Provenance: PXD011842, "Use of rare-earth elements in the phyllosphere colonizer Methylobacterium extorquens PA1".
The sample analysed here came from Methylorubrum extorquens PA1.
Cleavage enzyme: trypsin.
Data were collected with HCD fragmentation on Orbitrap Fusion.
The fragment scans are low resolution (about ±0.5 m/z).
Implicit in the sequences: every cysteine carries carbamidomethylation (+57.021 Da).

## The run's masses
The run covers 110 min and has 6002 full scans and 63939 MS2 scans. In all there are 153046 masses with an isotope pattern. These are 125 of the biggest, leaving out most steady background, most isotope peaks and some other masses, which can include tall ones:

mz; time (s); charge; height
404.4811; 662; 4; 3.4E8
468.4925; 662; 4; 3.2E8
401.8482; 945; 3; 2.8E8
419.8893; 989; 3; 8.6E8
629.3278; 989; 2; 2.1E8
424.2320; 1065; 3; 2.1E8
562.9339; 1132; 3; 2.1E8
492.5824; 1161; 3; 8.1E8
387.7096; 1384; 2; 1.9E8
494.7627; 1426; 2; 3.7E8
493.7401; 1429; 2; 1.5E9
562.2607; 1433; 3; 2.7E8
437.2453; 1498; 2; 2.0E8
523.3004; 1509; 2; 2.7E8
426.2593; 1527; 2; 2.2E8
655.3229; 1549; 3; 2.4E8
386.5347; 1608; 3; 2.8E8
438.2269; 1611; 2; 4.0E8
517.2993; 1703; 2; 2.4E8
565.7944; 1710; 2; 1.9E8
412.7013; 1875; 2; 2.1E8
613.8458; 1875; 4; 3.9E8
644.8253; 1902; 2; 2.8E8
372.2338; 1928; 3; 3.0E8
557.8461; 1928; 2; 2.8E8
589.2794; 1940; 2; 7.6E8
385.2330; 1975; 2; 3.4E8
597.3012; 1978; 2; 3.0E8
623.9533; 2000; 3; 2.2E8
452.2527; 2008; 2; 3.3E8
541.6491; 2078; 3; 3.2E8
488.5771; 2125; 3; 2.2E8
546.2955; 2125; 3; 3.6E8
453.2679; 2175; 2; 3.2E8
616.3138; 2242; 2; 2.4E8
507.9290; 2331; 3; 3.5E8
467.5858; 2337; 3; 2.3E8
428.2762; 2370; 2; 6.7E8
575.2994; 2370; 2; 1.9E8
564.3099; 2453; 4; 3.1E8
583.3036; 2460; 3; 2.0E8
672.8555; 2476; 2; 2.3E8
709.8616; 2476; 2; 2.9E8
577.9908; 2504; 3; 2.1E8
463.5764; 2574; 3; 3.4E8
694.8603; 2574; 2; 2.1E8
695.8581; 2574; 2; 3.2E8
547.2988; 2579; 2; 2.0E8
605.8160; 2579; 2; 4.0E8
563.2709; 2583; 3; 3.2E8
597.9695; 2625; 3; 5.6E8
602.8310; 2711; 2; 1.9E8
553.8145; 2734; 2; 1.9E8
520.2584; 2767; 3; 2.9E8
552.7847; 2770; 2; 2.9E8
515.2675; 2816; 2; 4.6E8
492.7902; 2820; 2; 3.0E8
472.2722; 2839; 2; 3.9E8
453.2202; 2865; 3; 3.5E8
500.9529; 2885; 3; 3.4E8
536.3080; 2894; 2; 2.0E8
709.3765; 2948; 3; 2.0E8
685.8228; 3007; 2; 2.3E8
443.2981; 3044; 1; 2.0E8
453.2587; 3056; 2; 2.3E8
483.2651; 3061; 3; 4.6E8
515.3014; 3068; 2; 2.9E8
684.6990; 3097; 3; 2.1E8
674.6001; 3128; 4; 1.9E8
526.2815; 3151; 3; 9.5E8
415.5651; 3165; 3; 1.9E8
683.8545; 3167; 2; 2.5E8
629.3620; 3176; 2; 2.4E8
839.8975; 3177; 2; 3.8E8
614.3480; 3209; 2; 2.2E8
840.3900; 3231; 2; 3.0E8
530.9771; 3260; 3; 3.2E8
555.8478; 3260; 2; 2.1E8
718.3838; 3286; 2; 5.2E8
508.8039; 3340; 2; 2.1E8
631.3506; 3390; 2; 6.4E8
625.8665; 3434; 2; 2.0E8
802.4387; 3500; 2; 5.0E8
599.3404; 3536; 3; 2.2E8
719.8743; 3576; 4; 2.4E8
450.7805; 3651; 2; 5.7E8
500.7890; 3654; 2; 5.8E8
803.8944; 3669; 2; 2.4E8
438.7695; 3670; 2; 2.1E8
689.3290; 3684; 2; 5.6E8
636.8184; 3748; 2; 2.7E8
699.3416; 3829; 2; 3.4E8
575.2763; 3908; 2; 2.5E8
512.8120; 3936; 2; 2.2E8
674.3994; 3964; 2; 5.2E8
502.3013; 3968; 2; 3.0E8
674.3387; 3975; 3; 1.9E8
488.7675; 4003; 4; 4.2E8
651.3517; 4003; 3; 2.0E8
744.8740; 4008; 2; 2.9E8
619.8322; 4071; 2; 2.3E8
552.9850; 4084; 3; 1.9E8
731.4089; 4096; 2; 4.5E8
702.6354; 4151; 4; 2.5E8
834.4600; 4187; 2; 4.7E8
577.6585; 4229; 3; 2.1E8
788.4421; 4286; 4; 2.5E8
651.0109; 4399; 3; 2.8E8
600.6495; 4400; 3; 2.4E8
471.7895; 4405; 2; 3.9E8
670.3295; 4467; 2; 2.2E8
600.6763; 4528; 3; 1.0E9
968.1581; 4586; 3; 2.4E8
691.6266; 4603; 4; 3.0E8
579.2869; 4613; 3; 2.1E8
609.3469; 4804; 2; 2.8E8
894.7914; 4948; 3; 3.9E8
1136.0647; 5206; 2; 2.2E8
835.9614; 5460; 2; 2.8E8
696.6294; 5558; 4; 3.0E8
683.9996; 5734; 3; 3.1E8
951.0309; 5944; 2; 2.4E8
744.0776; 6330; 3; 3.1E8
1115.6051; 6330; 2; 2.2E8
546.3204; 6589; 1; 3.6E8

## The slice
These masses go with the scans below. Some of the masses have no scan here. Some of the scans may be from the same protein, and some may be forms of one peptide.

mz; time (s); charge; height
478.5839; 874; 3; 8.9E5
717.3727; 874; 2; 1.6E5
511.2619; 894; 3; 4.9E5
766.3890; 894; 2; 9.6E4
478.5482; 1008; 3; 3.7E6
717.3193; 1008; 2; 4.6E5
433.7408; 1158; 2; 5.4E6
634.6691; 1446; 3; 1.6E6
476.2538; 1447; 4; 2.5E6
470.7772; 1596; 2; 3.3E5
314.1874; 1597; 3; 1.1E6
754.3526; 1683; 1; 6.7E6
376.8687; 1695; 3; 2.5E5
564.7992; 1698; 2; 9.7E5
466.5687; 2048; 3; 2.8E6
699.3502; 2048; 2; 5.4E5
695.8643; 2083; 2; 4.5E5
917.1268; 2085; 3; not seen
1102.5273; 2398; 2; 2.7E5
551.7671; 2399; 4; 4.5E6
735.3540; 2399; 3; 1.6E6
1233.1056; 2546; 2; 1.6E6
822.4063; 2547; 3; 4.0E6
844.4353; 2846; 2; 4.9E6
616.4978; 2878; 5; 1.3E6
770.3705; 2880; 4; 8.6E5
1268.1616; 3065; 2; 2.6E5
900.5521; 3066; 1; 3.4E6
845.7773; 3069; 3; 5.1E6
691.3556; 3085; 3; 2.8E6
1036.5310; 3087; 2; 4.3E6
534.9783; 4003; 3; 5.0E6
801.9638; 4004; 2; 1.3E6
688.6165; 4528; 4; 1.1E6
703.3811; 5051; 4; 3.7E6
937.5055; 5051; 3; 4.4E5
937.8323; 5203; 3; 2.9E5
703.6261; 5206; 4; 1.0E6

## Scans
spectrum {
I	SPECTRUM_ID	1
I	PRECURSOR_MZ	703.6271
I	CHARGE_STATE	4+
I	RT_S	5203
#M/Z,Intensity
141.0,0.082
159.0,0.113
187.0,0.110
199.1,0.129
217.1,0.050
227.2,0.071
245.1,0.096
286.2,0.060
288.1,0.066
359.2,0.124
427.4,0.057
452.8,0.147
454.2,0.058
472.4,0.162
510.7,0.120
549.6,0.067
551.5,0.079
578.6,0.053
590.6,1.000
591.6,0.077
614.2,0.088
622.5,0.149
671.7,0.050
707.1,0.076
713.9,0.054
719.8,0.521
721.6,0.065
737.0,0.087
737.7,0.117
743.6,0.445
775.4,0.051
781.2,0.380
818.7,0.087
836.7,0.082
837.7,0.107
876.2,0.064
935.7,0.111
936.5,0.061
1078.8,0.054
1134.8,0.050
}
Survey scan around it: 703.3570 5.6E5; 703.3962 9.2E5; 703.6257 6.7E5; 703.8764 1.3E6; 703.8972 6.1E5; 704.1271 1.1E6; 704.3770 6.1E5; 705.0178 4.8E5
Proposed peptide: ADGDLLAPGRPLTLTWDN[Deamidated]GQGLVFKR
Certainty: highly likely, 85%
Also possible: none close
Matched peaks: W immonium at 159.0, b2 at 187.0, y2-NH3 at 286.2, b4 at 359.2, y8(2+) at 452.8, b5-H2O at 454.2, b5 at 472.4, y9(2+) at 510.7, y4 at 549.6, y19(3+) or y6 at 719.8, y20(3+) at 743.6, y21(3+) at 781.2, y14(2+) or y22(3+) at 818.7, y24(3+) at 876.2, y19(2+) at 1078.8, y10 at 1134.8

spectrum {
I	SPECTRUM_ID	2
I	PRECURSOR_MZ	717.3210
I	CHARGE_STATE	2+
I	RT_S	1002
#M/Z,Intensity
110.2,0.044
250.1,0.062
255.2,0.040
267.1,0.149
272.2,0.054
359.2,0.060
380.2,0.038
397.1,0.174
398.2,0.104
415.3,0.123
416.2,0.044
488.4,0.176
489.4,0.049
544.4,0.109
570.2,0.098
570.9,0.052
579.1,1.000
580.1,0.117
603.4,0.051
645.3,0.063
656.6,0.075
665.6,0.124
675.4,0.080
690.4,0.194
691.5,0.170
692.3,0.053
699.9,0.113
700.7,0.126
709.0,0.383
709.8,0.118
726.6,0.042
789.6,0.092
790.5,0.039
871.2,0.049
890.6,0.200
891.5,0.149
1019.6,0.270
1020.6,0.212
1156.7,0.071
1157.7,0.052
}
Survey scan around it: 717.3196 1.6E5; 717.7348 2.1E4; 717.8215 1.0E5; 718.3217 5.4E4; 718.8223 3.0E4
Proposed peptide: NYHETVSDESPR
Certainty: almost certain, 99%
Also possible: none close
Matched peaks: H immonium at 110.2, a2 at 250.1, y2 at 272.2, b3 at 415.3, b3+i at 416.2, y4 at 488.4, y4+i at 489.4, b4 at 544.4, y10(2+) at 579.1, y5 at 603.4, b5 at 645.3, y6 at 690.4, b6-H2O at 726.6, y7 at 789.6, y7+i at 790.5, y8 at 890.6, y9 at 1019.6, y9+i at 1020.6, y10 at 1156.7, y10+i at 1157.7

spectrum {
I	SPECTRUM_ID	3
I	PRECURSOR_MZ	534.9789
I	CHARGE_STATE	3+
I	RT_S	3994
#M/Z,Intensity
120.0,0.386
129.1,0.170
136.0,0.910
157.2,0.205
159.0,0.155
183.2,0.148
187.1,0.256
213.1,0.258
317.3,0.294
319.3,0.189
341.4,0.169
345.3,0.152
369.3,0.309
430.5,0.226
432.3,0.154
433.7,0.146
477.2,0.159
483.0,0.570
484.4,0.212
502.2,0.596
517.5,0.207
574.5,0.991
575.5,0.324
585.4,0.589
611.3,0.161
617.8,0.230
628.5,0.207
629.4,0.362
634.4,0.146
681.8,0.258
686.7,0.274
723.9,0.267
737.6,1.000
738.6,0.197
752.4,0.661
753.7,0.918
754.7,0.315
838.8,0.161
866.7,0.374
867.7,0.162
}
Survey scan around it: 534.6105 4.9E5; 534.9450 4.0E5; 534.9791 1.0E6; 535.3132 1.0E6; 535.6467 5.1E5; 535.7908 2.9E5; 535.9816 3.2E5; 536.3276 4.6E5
Proposed peptide: VRIDTPALYGSIGLK
Certainty: almost certain, 99%
Also possible: none close
Matched peaks: Y immonium at 136.0, y3 at 317.3, a3 at 341.4, b3 or y7(2+) at 369.3, y4 at 430.5, b8(2+) at 433.7, b4 at 484.4, y14(3+) at 502.2, y5 at 517.5, y6 at 574.5, y6+i at 575.5, b5 at 585.4, y12(2+) at 617.8, y7 at 737.6, y7+i at 738.6, y14(2+) at 752.4, b7 at 753.7, b7+i at 754.7, b8 at 866.7, b8+i at 867.7

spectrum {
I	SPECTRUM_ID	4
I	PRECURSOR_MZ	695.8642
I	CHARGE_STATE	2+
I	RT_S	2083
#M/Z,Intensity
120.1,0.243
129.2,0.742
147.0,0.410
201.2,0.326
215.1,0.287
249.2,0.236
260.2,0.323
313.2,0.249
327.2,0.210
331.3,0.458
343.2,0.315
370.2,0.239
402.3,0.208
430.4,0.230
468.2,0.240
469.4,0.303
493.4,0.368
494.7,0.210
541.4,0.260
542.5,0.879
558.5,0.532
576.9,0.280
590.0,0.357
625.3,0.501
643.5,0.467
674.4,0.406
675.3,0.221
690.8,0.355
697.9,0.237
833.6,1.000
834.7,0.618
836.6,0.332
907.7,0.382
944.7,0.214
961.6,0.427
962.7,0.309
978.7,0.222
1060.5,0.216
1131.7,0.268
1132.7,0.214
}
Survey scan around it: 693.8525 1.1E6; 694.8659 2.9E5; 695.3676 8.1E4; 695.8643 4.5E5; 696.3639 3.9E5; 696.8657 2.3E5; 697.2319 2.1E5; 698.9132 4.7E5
Proposed peptide: MKAVQPEMTSIR
Certainty: more likely than not, 80%
Also possible: none close
Matched peaks: b2 at 260.2, b3-H2O at 313.2, b3 at 331.3, a4 at 402.3, b4 at 430.4, b5-NH3 at 541.4, b5 at 558.5, y7 at 833.6, y7+i at 834.7, y8 at 961.6, y8+i at 962.7, y9 at 1060.5, y10 at 1131.7, y10+i at 1132.7

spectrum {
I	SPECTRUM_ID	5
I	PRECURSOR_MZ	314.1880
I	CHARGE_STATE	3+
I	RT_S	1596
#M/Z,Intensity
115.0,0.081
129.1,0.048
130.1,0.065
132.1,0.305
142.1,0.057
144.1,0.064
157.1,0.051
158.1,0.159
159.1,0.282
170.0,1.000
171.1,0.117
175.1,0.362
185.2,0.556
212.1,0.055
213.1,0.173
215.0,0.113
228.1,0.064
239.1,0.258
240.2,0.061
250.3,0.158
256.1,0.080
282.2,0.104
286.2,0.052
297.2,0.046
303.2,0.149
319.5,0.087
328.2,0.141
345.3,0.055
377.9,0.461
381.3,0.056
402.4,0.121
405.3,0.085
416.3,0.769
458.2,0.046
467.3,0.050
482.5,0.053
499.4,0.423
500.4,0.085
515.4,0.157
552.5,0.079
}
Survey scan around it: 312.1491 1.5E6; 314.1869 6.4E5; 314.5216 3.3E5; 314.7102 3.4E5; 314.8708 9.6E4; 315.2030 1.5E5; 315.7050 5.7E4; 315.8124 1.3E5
Proposed peptide: WVRPGGLR
Certainty: almost certain, 98%
Also possible: none close
Matched peaks: y1-H2O at 157.1, y1-NH3 at 158.1, W immonium at 159.1, y1 at 175.1, y5(2+) at 250.3, b2 at 286.2, y6(2+) or y3-NH3 at 328.2, y3 at 345.3, y7(2+) at 377.9, y4 at 402.4, y5 at 499.4, y5+i at 500.4

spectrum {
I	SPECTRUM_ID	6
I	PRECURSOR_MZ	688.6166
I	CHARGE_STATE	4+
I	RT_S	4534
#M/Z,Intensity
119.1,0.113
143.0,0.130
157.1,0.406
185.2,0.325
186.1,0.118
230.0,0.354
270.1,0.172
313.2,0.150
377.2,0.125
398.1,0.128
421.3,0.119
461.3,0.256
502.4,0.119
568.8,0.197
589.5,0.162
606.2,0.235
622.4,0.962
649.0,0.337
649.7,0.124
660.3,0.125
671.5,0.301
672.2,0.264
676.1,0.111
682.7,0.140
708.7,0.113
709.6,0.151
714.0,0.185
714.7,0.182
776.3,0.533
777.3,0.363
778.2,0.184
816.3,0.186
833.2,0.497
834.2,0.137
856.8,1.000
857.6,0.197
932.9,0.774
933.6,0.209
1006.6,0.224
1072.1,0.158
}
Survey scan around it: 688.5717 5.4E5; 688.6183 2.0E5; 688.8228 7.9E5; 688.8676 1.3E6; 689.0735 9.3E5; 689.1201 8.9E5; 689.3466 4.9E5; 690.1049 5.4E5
Proposed peptide: ALAGLWEFPGGKVEPGERPEETLIR
Certainty: almost certain, 98%
Also possible: none close
Matched peaks: a2 or y1-H2O at 157.1, b2 at 185.2, b4 at 313.2, y4 at 502.4, y17(3+) at 622.4, y11(2+) at 649.0, y18(3+) at 671.5, y20(3+) at 776.3, y22(3+) at 833.2, y23(3+) at 856.8, y17(2+) at 932.9

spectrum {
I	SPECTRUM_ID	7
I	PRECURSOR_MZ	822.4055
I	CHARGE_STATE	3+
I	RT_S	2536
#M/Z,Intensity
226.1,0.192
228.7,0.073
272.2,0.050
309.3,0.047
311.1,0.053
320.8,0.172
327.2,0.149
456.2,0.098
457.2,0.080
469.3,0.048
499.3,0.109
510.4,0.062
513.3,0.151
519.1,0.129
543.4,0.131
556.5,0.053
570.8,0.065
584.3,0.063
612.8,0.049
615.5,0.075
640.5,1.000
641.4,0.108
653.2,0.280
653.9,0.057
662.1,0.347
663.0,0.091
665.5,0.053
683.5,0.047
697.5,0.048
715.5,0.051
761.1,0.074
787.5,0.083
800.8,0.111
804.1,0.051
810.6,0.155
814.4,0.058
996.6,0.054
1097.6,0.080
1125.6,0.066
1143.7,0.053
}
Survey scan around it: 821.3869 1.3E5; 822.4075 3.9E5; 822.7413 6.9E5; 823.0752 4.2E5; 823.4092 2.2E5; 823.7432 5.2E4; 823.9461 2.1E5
Proposed peptide: QAAQSQTAQTGAPQTADGIPSPSPR
Certainty: highly likely, 90%
Also possible: none close
Matched peaks: y4(2+) at 228.7, y6(2+) at 320.8, y4 at 456.2, b5-NH3 at 469.3, y5 at 543.4, y6 at 640.5, y6+i at 641.4, y13-H2O(2+) at 653.2, y13(2+) at 662.1, b7 at 715.5, y8 at 810.6, y10 at 996.6, b12-H2O at 1125.6, b12 at 1143.7

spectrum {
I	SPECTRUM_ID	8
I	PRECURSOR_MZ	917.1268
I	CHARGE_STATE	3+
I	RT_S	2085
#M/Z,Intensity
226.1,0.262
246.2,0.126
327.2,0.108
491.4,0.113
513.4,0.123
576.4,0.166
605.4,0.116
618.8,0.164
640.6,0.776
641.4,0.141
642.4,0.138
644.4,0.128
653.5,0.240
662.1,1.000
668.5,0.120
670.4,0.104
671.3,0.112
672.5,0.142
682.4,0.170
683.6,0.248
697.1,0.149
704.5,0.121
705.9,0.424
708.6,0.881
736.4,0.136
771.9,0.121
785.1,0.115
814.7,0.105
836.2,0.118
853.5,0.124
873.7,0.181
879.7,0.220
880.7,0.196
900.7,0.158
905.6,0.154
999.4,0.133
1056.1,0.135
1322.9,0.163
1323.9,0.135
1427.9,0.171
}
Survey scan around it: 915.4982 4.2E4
Against scan 7, this peptide measures about 284.16 Da heavier. Recurring here: that scan's y6 and y13(2+). Moved by the same mass: that scan's b12 to 1427.9 (b14 here).
Proposed peptide: QRQAAQSQTAQTGAPQTADGIPSPSPR
Certainty: about even, 60%
Also possible: none close
Matched peaks: y6 at 640.6, y6+i at 641.4, y13(2+) at 662.1, b6 at 683.6, b20(2+) at 999.4, y13 at 1322.9, y13+i at 1323.9, b14 at 1427.9

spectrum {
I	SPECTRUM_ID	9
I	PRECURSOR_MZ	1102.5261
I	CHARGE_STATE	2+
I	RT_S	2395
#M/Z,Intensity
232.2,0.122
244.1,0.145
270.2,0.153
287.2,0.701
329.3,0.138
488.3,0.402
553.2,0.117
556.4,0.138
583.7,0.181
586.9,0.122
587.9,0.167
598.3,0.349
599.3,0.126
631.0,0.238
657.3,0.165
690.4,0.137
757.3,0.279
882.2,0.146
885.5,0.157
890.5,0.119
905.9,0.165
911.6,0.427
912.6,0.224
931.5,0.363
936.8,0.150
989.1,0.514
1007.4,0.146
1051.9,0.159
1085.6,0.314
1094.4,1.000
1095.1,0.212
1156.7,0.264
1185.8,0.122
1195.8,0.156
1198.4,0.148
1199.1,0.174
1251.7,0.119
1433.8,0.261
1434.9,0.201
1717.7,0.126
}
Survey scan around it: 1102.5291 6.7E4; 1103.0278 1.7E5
Compared with scan 2, the neutral mass is about 770.41 Da heavier. Recurring here: that scan's y4, y6, y8 and y10. Shifted by that mass: that scan's b3 to 1185.8 (b10 here).
Proposed peptide: IDDVSLKNYHETVSDESPR
Certainty: highly likely, 90%
Also possible: none close
Matched peaks: y4 at 488.3, y6 at 690.4, b8 at 885.5, y8 at 890.5, precursor-NH3(2+) at 1094.4, y10 at 1156.7, b10 at 1185.8, y12 at 1433.8, y12+i at 1434.9

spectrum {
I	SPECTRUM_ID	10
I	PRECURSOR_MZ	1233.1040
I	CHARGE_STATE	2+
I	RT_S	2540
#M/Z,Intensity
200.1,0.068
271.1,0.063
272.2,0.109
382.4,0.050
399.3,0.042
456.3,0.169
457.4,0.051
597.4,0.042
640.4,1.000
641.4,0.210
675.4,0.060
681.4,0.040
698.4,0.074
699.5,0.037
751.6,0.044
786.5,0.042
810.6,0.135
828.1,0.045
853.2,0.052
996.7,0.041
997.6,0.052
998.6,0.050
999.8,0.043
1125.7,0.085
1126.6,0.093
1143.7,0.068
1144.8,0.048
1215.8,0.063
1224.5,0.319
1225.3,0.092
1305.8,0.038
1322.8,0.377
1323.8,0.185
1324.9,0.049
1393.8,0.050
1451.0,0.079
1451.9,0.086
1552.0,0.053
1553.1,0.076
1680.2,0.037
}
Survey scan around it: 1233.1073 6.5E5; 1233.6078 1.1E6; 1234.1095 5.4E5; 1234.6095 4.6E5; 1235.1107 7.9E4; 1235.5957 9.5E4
The same neutral mass as scan 7, at another charge and at about the same time. Shared peaks include that scan's b12, y4, y6, y8 and y10.
Proposed peptide: QAAQSQTAQTGAPQTADGIPSPSPR
Certainty: almost certain, 99%
Also possible: none close
Matched peaks: b2 at 200.1, b3 at 271.1, y2 at 272.2, b4-NH3 at 382.4, b4 at 399.3, y4 at 456.3, y4+i at 457.4, b6-NH3 at 597.4, y6 at 640.4, y6+i at 641.4, b7-NH3 at 698.4, b7-NH3+i at 699.5, b8 at 786.5, y8 at 810.6, y10 at 996.7, b10-H2O at 997.6, b12-H2O at 1125.7, b12-NH3 at 1126.6, b12 at 1143.7, b12+i at 1144.8, precursor-H2O(2+) at 1224.5, y13-NH3 at 1305.8, y13 at 1322.8, y13+i at 1323.8, y14 at 1393.8, y15 at 1451.0, b15-H2O at 1451.9, y16 at 1552.0

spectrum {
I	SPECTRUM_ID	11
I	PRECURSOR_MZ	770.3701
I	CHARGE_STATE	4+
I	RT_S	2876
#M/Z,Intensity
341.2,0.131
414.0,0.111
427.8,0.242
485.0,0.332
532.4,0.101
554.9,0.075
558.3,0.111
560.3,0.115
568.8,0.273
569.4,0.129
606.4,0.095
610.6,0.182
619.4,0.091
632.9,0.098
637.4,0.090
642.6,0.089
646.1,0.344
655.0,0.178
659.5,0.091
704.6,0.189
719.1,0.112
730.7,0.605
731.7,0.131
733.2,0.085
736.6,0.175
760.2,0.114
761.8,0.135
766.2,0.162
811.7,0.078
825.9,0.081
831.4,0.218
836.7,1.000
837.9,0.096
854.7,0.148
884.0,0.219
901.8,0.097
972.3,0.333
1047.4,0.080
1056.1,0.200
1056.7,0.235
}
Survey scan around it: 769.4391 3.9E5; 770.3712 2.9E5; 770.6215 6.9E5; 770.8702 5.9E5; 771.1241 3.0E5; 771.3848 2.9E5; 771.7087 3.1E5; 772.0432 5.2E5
Proposed peptide: TGTRDDAHNPATAVPDPIADSTRPGENFR
Certainty: highly likely, 90%
Also possible: none close
Matched peaks: b8(2+) at 427.8, b9(2+) at 485.0, b11(2+) at 568.8, b12(2+) at 619.4, b6 at 646.1, b14(2+) or y20(3+) at 704.6, y6 at 719.1, y13(2+) at 730.7, y23(3+) at 811.7, y15(2+) at 836.7, y18(2+) at 972.3, y20(2+) at 1056.1

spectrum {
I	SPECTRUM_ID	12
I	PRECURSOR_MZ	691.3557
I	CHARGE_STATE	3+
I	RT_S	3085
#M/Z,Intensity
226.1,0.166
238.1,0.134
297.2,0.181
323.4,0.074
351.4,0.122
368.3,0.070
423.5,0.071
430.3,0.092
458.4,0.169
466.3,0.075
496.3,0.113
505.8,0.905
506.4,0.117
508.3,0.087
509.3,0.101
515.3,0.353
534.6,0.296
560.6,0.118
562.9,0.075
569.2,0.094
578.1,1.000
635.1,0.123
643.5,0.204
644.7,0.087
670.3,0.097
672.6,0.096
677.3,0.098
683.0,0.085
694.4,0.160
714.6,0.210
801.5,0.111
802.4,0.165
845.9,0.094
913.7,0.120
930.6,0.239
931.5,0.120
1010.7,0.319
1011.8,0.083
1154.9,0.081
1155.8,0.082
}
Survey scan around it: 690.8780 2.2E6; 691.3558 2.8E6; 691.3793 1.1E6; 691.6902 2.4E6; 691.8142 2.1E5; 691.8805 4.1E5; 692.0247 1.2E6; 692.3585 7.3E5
Proposed peptide: EGGPNAPAPGTLPGAAAQGPVSR
Certainty: highly likely, 90%
Also possible: none close
Matched peaks: b3-H2O at 226.1, b4-H2O at 323.4, y4 at 458.4, b11-H2O(2+) at 466.3, y11(2+) at 505.8, b6-H2O at 508.3, b6-NH3 at 509.3, y5 at 515.3, y6 at 643.5, b8 at 694.4, y7 at 714.6, y10 at 913.7, y11 at 1010.7, y11+i at 1011.8

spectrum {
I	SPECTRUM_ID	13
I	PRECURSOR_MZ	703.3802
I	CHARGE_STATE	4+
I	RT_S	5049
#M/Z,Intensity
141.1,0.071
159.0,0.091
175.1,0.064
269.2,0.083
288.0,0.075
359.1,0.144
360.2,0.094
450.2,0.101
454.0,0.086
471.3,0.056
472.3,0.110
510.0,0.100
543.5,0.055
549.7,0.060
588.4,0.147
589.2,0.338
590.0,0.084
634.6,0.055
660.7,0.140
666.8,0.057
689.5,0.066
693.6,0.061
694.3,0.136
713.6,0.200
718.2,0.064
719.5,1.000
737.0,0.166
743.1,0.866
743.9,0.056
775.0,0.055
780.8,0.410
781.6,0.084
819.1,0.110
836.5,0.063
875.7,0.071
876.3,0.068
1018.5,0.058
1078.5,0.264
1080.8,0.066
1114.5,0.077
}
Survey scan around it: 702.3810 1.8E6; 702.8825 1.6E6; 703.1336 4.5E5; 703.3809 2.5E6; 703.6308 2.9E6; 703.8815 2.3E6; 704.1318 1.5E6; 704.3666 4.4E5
Relative to scan 1, the neutral mass is about 0.99 Da lighter. Shared peaks include scan 1's b4, b5, y19(2+), y20(3+), y21(3+) and y24(3+).
Proposed peptide: ADGDLLAPGRPLTLTWDNGQGLVFKR
Certainty: highly likely, 90%
Also possible: none close
Matched peaks: W immonium at 159.0, y1 at 175.1, b4 at 359.1, y3 at 450.2, b5 at 472.3, y9(2+) at 510.0, b12(2+) at 589.2, y11(2+) at 660.7, y6 at 719.5, y20(3+) at 743.1, y21(3+) at 780.8, y24(3+) at 875.7, y9 at 1018.5, y19(2+) at 1078.5

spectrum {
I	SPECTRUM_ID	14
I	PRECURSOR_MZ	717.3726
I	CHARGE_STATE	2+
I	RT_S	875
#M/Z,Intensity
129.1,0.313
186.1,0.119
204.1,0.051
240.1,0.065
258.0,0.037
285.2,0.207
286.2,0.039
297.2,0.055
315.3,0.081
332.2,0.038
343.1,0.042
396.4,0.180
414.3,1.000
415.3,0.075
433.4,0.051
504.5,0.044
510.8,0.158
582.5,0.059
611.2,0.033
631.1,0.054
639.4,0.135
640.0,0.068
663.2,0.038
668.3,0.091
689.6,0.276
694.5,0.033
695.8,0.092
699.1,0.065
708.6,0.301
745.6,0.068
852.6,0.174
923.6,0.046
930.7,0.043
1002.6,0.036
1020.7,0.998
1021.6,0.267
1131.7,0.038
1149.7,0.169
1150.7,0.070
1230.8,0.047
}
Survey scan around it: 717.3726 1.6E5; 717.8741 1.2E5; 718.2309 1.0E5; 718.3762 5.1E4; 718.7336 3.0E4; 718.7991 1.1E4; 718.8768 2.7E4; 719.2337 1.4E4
Proposed peptide: VGKEPAYGGAATQGK
Certainty: almost certain, 99%
Also possible: none close
Matched peaks: a2 at 129.1, y2-H2O at 186.1, y2 at 204.1, b3 at 285.2, y3-NH3 at 315.3, y3 at 332.2, b4-H2O at 396.4, b4 at 414.3, y4 at 433.4, y5 at 504.5, y11(2+) at 510.8, b6 at 582.5, y13(2+) at 639.4, y14(2+) at 668.3, y8 at 689.6, precursor-H2O(2+) at 708.6, b7 at 745.6, y9 at 852.6, y10 at 923.6, b10 at 930.7, y11-H2O at 1002.6, y11 at 1020.7, y11+i at 1021.6, y12-H2O at 1131.7, y12 at 1149.7, y12+i at 1150.7, b13 at 1230.8

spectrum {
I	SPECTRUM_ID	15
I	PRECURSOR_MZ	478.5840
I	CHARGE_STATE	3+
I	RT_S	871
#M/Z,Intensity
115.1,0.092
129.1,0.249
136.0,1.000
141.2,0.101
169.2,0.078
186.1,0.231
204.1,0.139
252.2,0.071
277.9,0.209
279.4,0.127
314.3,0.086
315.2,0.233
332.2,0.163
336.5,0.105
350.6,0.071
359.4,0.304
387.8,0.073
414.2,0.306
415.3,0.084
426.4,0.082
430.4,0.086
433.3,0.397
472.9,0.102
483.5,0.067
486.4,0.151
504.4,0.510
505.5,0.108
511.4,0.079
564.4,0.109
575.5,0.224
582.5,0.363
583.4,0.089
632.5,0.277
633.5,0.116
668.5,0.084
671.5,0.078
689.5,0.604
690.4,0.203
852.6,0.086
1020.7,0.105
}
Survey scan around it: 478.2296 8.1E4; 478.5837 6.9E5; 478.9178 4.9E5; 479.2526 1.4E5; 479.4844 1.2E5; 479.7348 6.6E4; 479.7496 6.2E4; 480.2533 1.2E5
The same neutral mass as scan 14, at another charge and at about the same time. Recurring here: scan 14's b6, y2, y3, y4, y5, y8, y9 and y11.
Proposed peptide: VGKEPAYGGAATQGK
Certainty: almost certain, 99%
Also possible: none close
Matched peaks: a2 or y1-H2O at 129.1, Y immonium at 136.0, y2-H2O at 186.1, y2 at 204.1, y3-H2O at 314.3, y3-NH3 at 315.2, y3 at 332.2, b4 at 414.2, b4+i at 415.3, b9(2+) at 430.4, y4 at 433.3, precursor-H2O(3+) at 472.9, a5 at 483.5, y5-H2O at 486.4, y5 at 504.4, y5+i at 505.5, b5 at 511.4, b6-H2O at 564.4, y6 or y12(2+) at 575.5, b6 at 582.5, b6+i at 583.4, y7 at 632.5, y7+i at 633.5, y8-H2O at 671.5, y8 at 689.5, y8+i at 690.4, y9 at 852.6, y11 at 1020.7

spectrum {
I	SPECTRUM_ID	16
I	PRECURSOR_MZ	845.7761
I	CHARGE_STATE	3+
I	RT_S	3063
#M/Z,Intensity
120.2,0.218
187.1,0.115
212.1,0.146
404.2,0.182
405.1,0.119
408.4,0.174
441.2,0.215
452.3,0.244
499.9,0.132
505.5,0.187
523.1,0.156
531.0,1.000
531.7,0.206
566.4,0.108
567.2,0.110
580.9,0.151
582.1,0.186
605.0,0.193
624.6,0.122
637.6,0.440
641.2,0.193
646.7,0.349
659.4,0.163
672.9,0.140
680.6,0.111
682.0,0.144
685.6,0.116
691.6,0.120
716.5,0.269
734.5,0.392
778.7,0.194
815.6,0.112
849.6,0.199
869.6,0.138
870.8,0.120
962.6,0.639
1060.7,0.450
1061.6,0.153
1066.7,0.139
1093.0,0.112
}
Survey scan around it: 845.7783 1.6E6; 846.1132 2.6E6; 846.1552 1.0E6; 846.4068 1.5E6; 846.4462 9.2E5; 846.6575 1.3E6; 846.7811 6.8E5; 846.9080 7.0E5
Proposed peptide: IYQTSVRGDAVTLAPNASSVTTQR
Certainty: highly likely, 90%
Also possible: none close
Matched peaks: y3 at 404.2, y4 at 505.5, y10(2+) at 531.0, y11(2+) at 566.4, b12-H2O(2+) at 637.6, b12(2+) at 646.7, y6 at 691.6, y7 at 778.7, y8 at 849.6, y10 at 1060.7, y10+i at 1061.6

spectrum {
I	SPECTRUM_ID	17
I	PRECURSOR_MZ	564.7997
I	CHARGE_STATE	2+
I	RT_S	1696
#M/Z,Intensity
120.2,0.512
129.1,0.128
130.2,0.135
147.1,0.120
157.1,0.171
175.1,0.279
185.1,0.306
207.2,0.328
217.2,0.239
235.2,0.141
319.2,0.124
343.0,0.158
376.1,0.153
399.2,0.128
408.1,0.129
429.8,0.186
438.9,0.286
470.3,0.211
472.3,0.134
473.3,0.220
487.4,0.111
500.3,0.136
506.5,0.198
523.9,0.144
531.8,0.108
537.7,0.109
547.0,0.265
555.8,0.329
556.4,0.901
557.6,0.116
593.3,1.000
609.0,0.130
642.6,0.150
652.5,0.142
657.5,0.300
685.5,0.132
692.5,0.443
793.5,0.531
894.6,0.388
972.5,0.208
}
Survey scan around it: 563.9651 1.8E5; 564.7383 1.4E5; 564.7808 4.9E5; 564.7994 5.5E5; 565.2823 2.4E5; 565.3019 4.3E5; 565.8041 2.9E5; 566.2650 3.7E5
Proposed peptide: RWEGLPQSR
Certainty: almost certain, 99%
Also possible: none close
Matched peaks: a1 at 129.1, y1-H2O at 157.1, y1 at 175.1, b2 at 343.0, y4-NH3 at 470.3, b3 at 472.3, y4 at 487.4, precursor-H2O(2+) at 555.8, b5 at 642.6, y6 at 657.5, y8 at 972.5

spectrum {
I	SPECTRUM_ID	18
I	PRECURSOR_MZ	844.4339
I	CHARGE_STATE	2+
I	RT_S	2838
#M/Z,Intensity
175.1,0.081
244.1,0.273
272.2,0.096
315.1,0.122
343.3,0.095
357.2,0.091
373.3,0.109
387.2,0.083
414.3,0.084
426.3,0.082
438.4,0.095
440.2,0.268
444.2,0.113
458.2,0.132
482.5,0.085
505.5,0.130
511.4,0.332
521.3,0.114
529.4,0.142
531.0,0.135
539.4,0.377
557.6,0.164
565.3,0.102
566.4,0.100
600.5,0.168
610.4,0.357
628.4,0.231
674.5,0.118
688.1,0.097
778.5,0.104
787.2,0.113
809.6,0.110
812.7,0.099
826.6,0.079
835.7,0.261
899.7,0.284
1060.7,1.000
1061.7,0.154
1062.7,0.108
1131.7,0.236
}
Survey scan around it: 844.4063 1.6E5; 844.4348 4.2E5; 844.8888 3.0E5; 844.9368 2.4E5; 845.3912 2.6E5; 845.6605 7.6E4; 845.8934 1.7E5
Against scan 16, the neutral mass is about 847.45 Da lighter. The peaks in common include scan 16's y4, y7, y10 and y10(2+).
Proposed peptide: GDAVTLAPNASSVTTQR
Certainty: almost certain, 99%
Also possible: none close
Matched peaks: y1 at 175.1, b3 at 244.1, b4 at 343.3, b5-H2O at 426.3, b5 at 444.2, y9(2+) at 482.5, y4 at 505.5, a6 at 529.4, y10(2+) at 531.0, b6-H2O at 539.4, b6 or y11-H2O(2+) at 557.6, a7 at 600.5, b7-H2O at 610.4, b7 at 628.4, y6-NH3 at 674.5, y7 at 778.5, precursor-H2O(2+) at 835.7, y10 at 1060.7, y10+i at 1061.7, y11 at 1131.7

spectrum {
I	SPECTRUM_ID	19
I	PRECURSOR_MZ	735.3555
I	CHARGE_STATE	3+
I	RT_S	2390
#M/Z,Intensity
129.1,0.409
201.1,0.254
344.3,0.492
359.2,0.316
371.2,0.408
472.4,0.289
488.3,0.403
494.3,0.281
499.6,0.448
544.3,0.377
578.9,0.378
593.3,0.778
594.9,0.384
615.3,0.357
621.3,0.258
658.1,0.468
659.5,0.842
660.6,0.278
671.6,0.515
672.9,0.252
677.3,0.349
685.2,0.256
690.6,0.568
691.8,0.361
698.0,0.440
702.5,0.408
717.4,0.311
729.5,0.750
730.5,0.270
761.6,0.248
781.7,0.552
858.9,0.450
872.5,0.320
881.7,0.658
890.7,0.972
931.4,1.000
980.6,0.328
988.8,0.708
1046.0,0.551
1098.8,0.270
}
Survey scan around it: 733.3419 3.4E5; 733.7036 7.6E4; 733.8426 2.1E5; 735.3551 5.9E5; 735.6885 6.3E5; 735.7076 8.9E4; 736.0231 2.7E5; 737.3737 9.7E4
Same neutral mass as scan 9, at another charge and at about the same time. Recurring here: scan 9's y4, y6 and y8.
Proposed peptide: IDDVSLKNYHETVSDESPR
Certainty: almost certain, 99%
Also possible: none close
Matched peaks: a2 at 201.1, b3 at 344.3, y3 at 359.2, y4 at 488.3, y10(2+) at 578.9, b10(2+) at 593.3, y16(3+) at 621.3, b11(2+) at 658.1, y17(3+) at 659.5, y6 at 690.6, y18(3+) at 698.0, y12(2+) at 717.4, y13(2+) at 781.7, y15(2+) at 881.7, y8 at 890.7, y16(2+) at 931.4, y17(2+) at 988.8, y18(2+) at 1046.0

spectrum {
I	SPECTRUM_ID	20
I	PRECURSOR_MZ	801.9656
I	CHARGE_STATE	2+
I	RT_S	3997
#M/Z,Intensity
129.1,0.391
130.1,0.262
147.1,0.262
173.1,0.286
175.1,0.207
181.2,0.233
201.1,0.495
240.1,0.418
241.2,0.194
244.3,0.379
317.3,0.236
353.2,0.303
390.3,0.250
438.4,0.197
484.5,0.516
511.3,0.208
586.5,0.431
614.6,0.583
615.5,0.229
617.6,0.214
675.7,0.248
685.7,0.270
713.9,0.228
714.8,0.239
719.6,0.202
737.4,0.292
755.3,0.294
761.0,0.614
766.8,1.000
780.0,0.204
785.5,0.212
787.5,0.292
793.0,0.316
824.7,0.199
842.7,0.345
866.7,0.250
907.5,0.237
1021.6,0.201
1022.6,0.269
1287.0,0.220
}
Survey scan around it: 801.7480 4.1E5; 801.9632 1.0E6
Same neutral mass as scan 3, at another charge and at about the same time. Shared peaks include scan 3's b4, b8, y3 and y7.
Proposed peptide: VRIDTPALYGSIGLK
Certainty: highly likely, 90%
Also possible: none close
Matched peaks: y1-H2O at 129.1, y1 at 147.1, y3 at 317.3, b4 at 484.5, y7-H2O at 719.6, y7 at 737.4, precursor-H2O(2+) at 793.0, b8 at 866.7, b12 at 1287.0

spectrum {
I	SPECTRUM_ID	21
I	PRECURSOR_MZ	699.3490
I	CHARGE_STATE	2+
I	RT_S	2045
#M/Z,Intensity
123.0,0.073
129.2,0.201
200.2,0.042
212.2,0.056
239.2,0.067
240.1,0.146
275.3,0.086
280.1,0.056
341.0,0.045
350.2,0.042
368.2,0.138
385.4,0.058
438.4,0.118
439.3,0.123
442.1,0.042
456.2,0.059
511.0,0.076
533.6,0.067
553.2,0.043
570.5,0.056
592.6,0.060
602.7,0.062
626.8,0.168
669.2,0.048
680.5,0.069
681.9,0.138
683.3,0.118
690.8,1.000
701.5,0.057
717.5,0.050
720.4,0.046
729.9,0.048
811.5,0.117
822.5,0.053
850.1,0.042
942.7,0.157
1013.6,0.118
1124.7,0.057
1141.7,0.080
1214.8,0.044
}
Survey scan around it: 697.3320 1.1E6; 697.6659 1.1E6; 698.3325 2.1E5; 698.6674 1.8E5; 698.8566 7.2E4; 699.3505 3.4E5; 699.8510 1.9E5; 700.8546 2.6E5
Proposed peptide: QQQAMMELYKK
Certainty: almost certain, 99%
Also possible: none close
Matched peaks: y1-H2O at 129.2, b2-H2O at 239.2, b2-NH3 at 240.1, y2 at 275.3, y5(2+) at 341.0, b3-NH3 at 368.2, b3 at 385.4, y3 at 438.4, b4-NH3 at 439.3, b4 at 456.2, b5-NH3 at 570.5, y5 at 680.5, precursor-H2O(2+) at 690.8, y6 at 811.5, y7 at 942.7, y8 at 1013.6, y9-NH3 at 1124.7, y9 at 1141.7

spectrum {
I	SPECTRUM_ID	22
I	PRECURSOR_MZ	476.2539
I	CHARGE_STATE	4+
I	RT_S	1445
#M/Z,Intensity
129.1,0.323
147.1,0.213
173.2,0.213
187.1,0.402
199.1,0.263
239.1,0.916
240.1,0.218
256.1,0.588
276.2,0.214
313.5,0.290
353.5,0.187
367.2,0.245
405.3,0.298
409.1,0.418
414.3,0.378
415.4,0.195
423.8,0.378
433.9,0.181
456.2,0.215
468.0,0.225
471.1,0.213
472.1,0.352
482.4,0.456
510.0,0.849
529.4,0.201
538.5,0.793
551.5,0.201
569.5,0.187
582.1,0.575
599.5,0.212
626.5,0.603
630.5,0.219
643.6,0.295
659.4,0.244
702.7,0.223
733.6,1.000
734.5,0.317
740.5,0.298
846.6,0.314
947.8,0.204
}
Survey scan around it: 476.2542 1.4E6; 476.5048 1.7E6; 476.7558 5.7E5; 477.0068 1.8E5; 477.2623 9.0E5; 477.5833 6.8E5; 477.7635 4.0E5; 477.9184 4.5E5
Proposed peptide: VRPESGNSGATLSEKLEK
Certainty: almost certain, 99%
Also possible: none close
Matched peaks: y1 at 147.1, b2 at 256.1, y2 at 276.2, b8(2+) at 414.3, y7(2+) at 423.8, b9-H2O(2+) at 433.9, precursor-H2O(4+) at 472.1, b4 at 482.4, y9(2+) at 510.0, y10(2+) at 538.5, b5-H2O at 551.5, b5 at 569.5, y11(2+) at 582.1, b6 at 626.5, y6 at 733.6, y6+i at 734.5, b7 at 740.5, y7 at 846.6, y8 at 947.8

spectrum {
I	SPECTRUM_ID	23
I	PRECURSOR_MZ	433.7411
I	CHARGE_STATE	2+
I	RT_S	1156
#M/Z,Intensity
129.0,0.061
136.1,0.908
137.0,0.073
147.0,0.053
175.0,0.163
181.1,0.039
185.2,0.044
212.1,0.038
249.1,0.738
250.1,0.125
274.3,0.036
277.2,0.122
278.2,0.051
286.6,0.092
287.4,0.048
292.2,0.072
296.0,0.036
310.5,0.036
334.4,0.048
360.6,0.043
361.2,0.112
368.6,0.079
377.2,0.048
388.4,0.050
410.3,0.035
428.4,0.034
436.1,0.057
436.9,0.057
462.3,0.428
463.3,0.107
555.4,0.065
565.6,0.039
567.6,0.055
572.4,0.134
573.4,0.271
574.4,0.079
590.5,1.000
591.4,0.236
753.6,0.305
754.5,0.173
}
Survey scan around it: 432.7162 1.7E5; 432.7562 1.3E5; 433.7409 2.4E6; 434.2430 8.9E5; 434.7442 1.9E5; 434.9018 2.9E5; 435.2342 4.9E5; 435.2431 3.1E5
Proposed peptide: IYQTSVR
Certainty: almost certain, 99%
Also possible: none close
Matched peaks: Y immonium at 136.1, y1 at 175.0, a2 at 249.1, y2 at 274.3, b2 at 277.2, y5-H2O(2+) at 286.6, y3 at 361.2, b3-NH3 at 388.4, y4 at 462.3, y4+i at 463.3, y5-H2O at 572.4, y5-NH3 at 573.4, y5-NH3+i at 574.4, y5 at 590.5, y5+i at 591.4, y6 at 753.6, y6+i at 754.5

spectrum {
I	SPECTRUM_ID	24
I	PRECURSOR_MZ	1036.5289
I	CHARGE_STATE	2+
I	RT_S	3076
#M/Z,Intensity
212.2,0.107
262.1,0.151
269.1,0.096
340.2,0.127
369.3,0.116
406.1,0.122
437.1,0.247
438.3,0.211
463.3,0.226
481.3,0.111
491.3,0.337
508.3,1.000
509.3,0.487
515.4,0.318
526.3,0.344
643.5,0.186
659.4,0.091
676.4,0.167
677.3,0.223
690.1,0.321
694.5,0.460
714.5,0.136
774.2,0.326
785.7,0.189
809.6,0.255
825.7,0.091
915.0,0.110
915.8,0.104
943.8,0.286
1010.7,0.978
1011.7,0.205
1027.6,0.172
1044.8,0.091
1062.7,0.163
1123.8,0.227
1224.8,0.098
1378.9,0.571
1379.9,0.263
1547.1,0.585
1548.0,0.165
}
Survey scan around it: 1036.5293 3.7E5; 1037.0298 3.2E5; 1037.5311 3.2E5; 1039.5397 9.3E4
The same neutral mass as scan 12, at another charge and at about the same time. The peaks in common include that scan's b8, y5, y6, y7 and y11.
Proposed peptide: EGGPNAPAPGTLPGAAAQGPVSR
Certainty: almost certain, 99%
Also possible: none close
Matched peaks: b6-H2O at 508.3, y5 at 515.4, b6 at 526.3, y6 at 643.5, b8-H2O at 676.4, y15(2+) at 690.1, b8 at 694.5, y7 at 714.5, y17(2+) at 774.2, y8 at 785.7, y18(2+) at 809.6, y20(2+) at 915.0, y21(2+) at 943.8, y11 at 1010.7, y11+i at 1011.7, precursor-H2O(2+) at 1027.6, b12 at 1062.7, y12 at 1123.8, y13 at 1224.8, y15 at 1378.9, y15+i at 1379.9, y17 at 1547.1, y17+i at 1548.0

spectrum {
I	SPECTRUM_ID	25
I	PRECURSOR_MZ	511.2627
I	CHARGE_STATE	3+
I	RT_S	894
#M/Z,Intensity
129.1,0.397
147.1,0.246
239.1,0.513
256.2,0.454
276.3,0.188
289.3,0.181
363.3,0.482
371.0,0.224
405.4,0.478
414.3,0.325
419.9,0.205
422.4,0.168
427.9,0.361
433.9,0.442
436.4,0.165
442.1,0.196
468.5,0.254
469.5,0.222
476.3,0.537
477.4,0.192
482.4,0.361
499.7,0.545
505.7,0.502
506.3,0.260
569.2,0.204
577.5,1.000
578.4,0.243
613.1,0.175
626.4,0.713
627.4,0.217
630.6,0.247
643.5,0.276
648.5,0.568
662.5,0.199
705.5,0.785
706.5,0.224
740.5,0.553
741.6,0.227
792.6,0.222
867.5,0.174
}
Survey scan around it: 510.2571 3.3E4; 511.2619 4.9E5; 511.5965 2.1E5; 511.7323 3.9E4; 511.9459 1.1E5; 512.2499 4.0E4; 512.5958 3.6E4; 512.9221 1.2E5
Relative to scan 22, this peptide measures about 370.22 Da lighter. The peaks in common include that scan's b2, b6, b7, b8(2+), y1 and y2. Moved by the same mass: that scan's y6 to 363.3 (y3 here), y7 to 476.3 (y4 here), y8 to 577.5 (y5 here).
Proposed peptide: VRPESGNSGATLSEK
Certainty: almost certain, 99%
Also possible: none close
Matched peaks: y1 at 147.1, b2 at 256.2, y2 at 276.3, y5(2+) at 289.3, y3 at 363.3, b7(2+) at 371.0, b8-H2O(2+) at 405.4, b8(2+) at 414.3, b9-H2O(2+) at 433.9, y4 at 476.3, y4+i at 477.4, b4 or y10(2+) at 482.4, precursor-H2O(3+) at 505.7, y5 at 577.5, y5+i at 578.4, b6 at 626.4, b6+i at 627.4, y6 at 648.5, y7 at 705.5, y7+i at 706.5, b7 at 740.5, b7+i at 741.6, y8 at 792.6, b9-NH3 at 867.5

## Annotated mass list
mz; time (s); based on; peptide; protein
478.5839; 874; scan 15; VGKEPAYGGAATQGK; yidC
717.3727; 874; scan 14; VGKEPAYGGAATQGK; yidC
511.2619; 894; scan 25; VRPESGNSGATLSEK; Serine/threonine protein kinase (A0AAX3WHY4)
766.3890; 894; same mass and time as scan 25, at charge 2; VRPESGNSGATLSEK; Serine/threonine protein kinase (A0AAX3WHY4)
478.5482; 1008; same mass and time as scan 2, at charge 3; NYHETVSDESPR; yidC
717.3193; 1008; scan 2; NYHETVSDESPR; yidC
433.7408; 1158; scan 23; IYQTSVR; yidC
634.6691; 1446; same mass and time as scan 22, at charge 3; VRPESGNSGATLSEKLEK; Serine/threonine protein kinase (A0AAX3WHY4)
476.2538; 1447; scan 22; VRPESGNSGATLSEKLEK; Serine/threonine protein kinase (A0AAX3WHY4)
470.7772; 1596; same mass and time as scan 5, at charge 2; WVRPGGLR; 8-oxo-dGTP diphosphatase (A0A1S1P1W6)
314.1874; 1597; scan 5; WVRPGGLR; 8-oxo-dGTP diphosphatase (A0A1S1P1W6)
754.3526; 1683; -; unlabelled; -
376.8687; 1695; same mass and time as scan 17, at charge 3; RWEGLPQSR; 8-oxo-dGTP diphosphatase (A0A1S1P1W6)
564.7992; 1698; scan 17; RWEGLPQSR; 8-oxo-dGTP diphosphatase (A0A1S1P1W6)
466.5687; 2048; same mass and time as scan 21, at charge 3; QQQAMMELYKK; yidC
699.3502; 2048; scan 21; QQQAMMELYKK; yidC
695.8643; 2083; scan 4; MKAVQPEMTSIR (uncertain); yidC, if the peptide is right
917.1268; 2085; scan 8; QRQAAQSQTAQTGAPQTADGIPSPSPR (uncertain); yidC, if the peptide is right
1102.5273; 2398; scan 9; IDDVSLKNYHETVSDESPR; yidC
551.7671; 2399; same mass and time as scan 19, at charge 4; IDDVSLKNYHETVSDESPR; yidC
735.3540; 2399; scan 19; IDDVSLKNYHETVSDESPR; yidC
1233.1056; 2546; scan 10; QAAQSQTAQTGAPQTADGIPSPSPR; yidC
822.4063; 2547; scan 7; QAAQSQTAQTGAPQTADGIPSPSPR; yidC
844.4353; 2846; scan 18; GDAVTLAPNASSVTTQR; yidC
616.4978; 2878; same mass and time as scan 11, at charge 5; TGTRDDAHNPATAVPDPIADSTRPGENFR; Patatin-like phospholipase family protein (A0AAX3WJT7)
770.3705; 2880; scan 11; TGTRDDAHNPATAVPDPIADSTRPGENFR; Patatin-like phospholipase family protein (A0AAX3WJT7)
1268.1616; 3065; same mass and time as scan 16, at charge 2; IYQTSVRGDAVTLAPNASSVTTQR; yidC
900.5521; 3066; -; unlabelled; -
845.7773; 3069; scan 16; IYQTSVRGDAVTLAPNASSVTTQR; yidC
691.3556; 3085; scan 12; EGGPNAPAPGTLPGAAAQGPVSR; yidC
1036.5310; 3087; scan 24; EGGPNAPAPGTLPGAAAQGPVSR; yidC
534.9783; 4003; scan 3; VRIDTPALYGSIGLK; yidC
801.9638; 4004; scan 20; VRIDTPALYGSIGLK; yidC
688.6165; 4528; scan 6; ALAGLWEFPGGKVEPGERPEETLIR; 8-oxo-dGTP diphosphatase (A0A1S1P1W6)
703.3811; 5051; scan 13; ADGDLLAPGRPLTLTWDNGQGLVFKR; yidC
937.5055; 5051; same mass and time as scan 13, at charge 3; ADGDLLAPGRPLTLTWDNGQGLVFKR; yidC
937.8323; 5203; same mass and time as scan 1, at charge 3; ADGDLLAPGRPLTLTWDN[Deamidated]GQGLVFKR; yidC
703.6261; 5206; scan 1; ADGDLLAPGRPLTLTWDN[Deamidated]GQGLVFKR; yidC

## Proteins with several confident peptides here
- Scans 1, 2, 3, 7, 9, 10, 12, 13, 14, 15, 16, 18, 19, 20, 21, 23 and 24: 11 peptides of Membrane protein insertase YidC (yidC, A9W590, Methylorubrum extorquens). These scans cover residues 36-83, 93-107, 111-129, 165-190, 257-271, 314-337 and 440-450 of its 616 residues. Scans 4 and 8 may belong here too.
- Scans 5, 6 and 17: 3 peptides of 8-oxo-dGTP diphosphatase (BK022_20270, A0A1S1P1W6, Methylorubrum extorquens). These scans cover residues 32-56, 95-103 and 110-117 of its 138 residues.
- Scans 22 and 25: 2 peptides of Serine/threonine protein kinase (KEC54_05000, A0AAX3WHY4, Methylorubrum extorquens). These scans cover residues 51-68 of its 105 residues.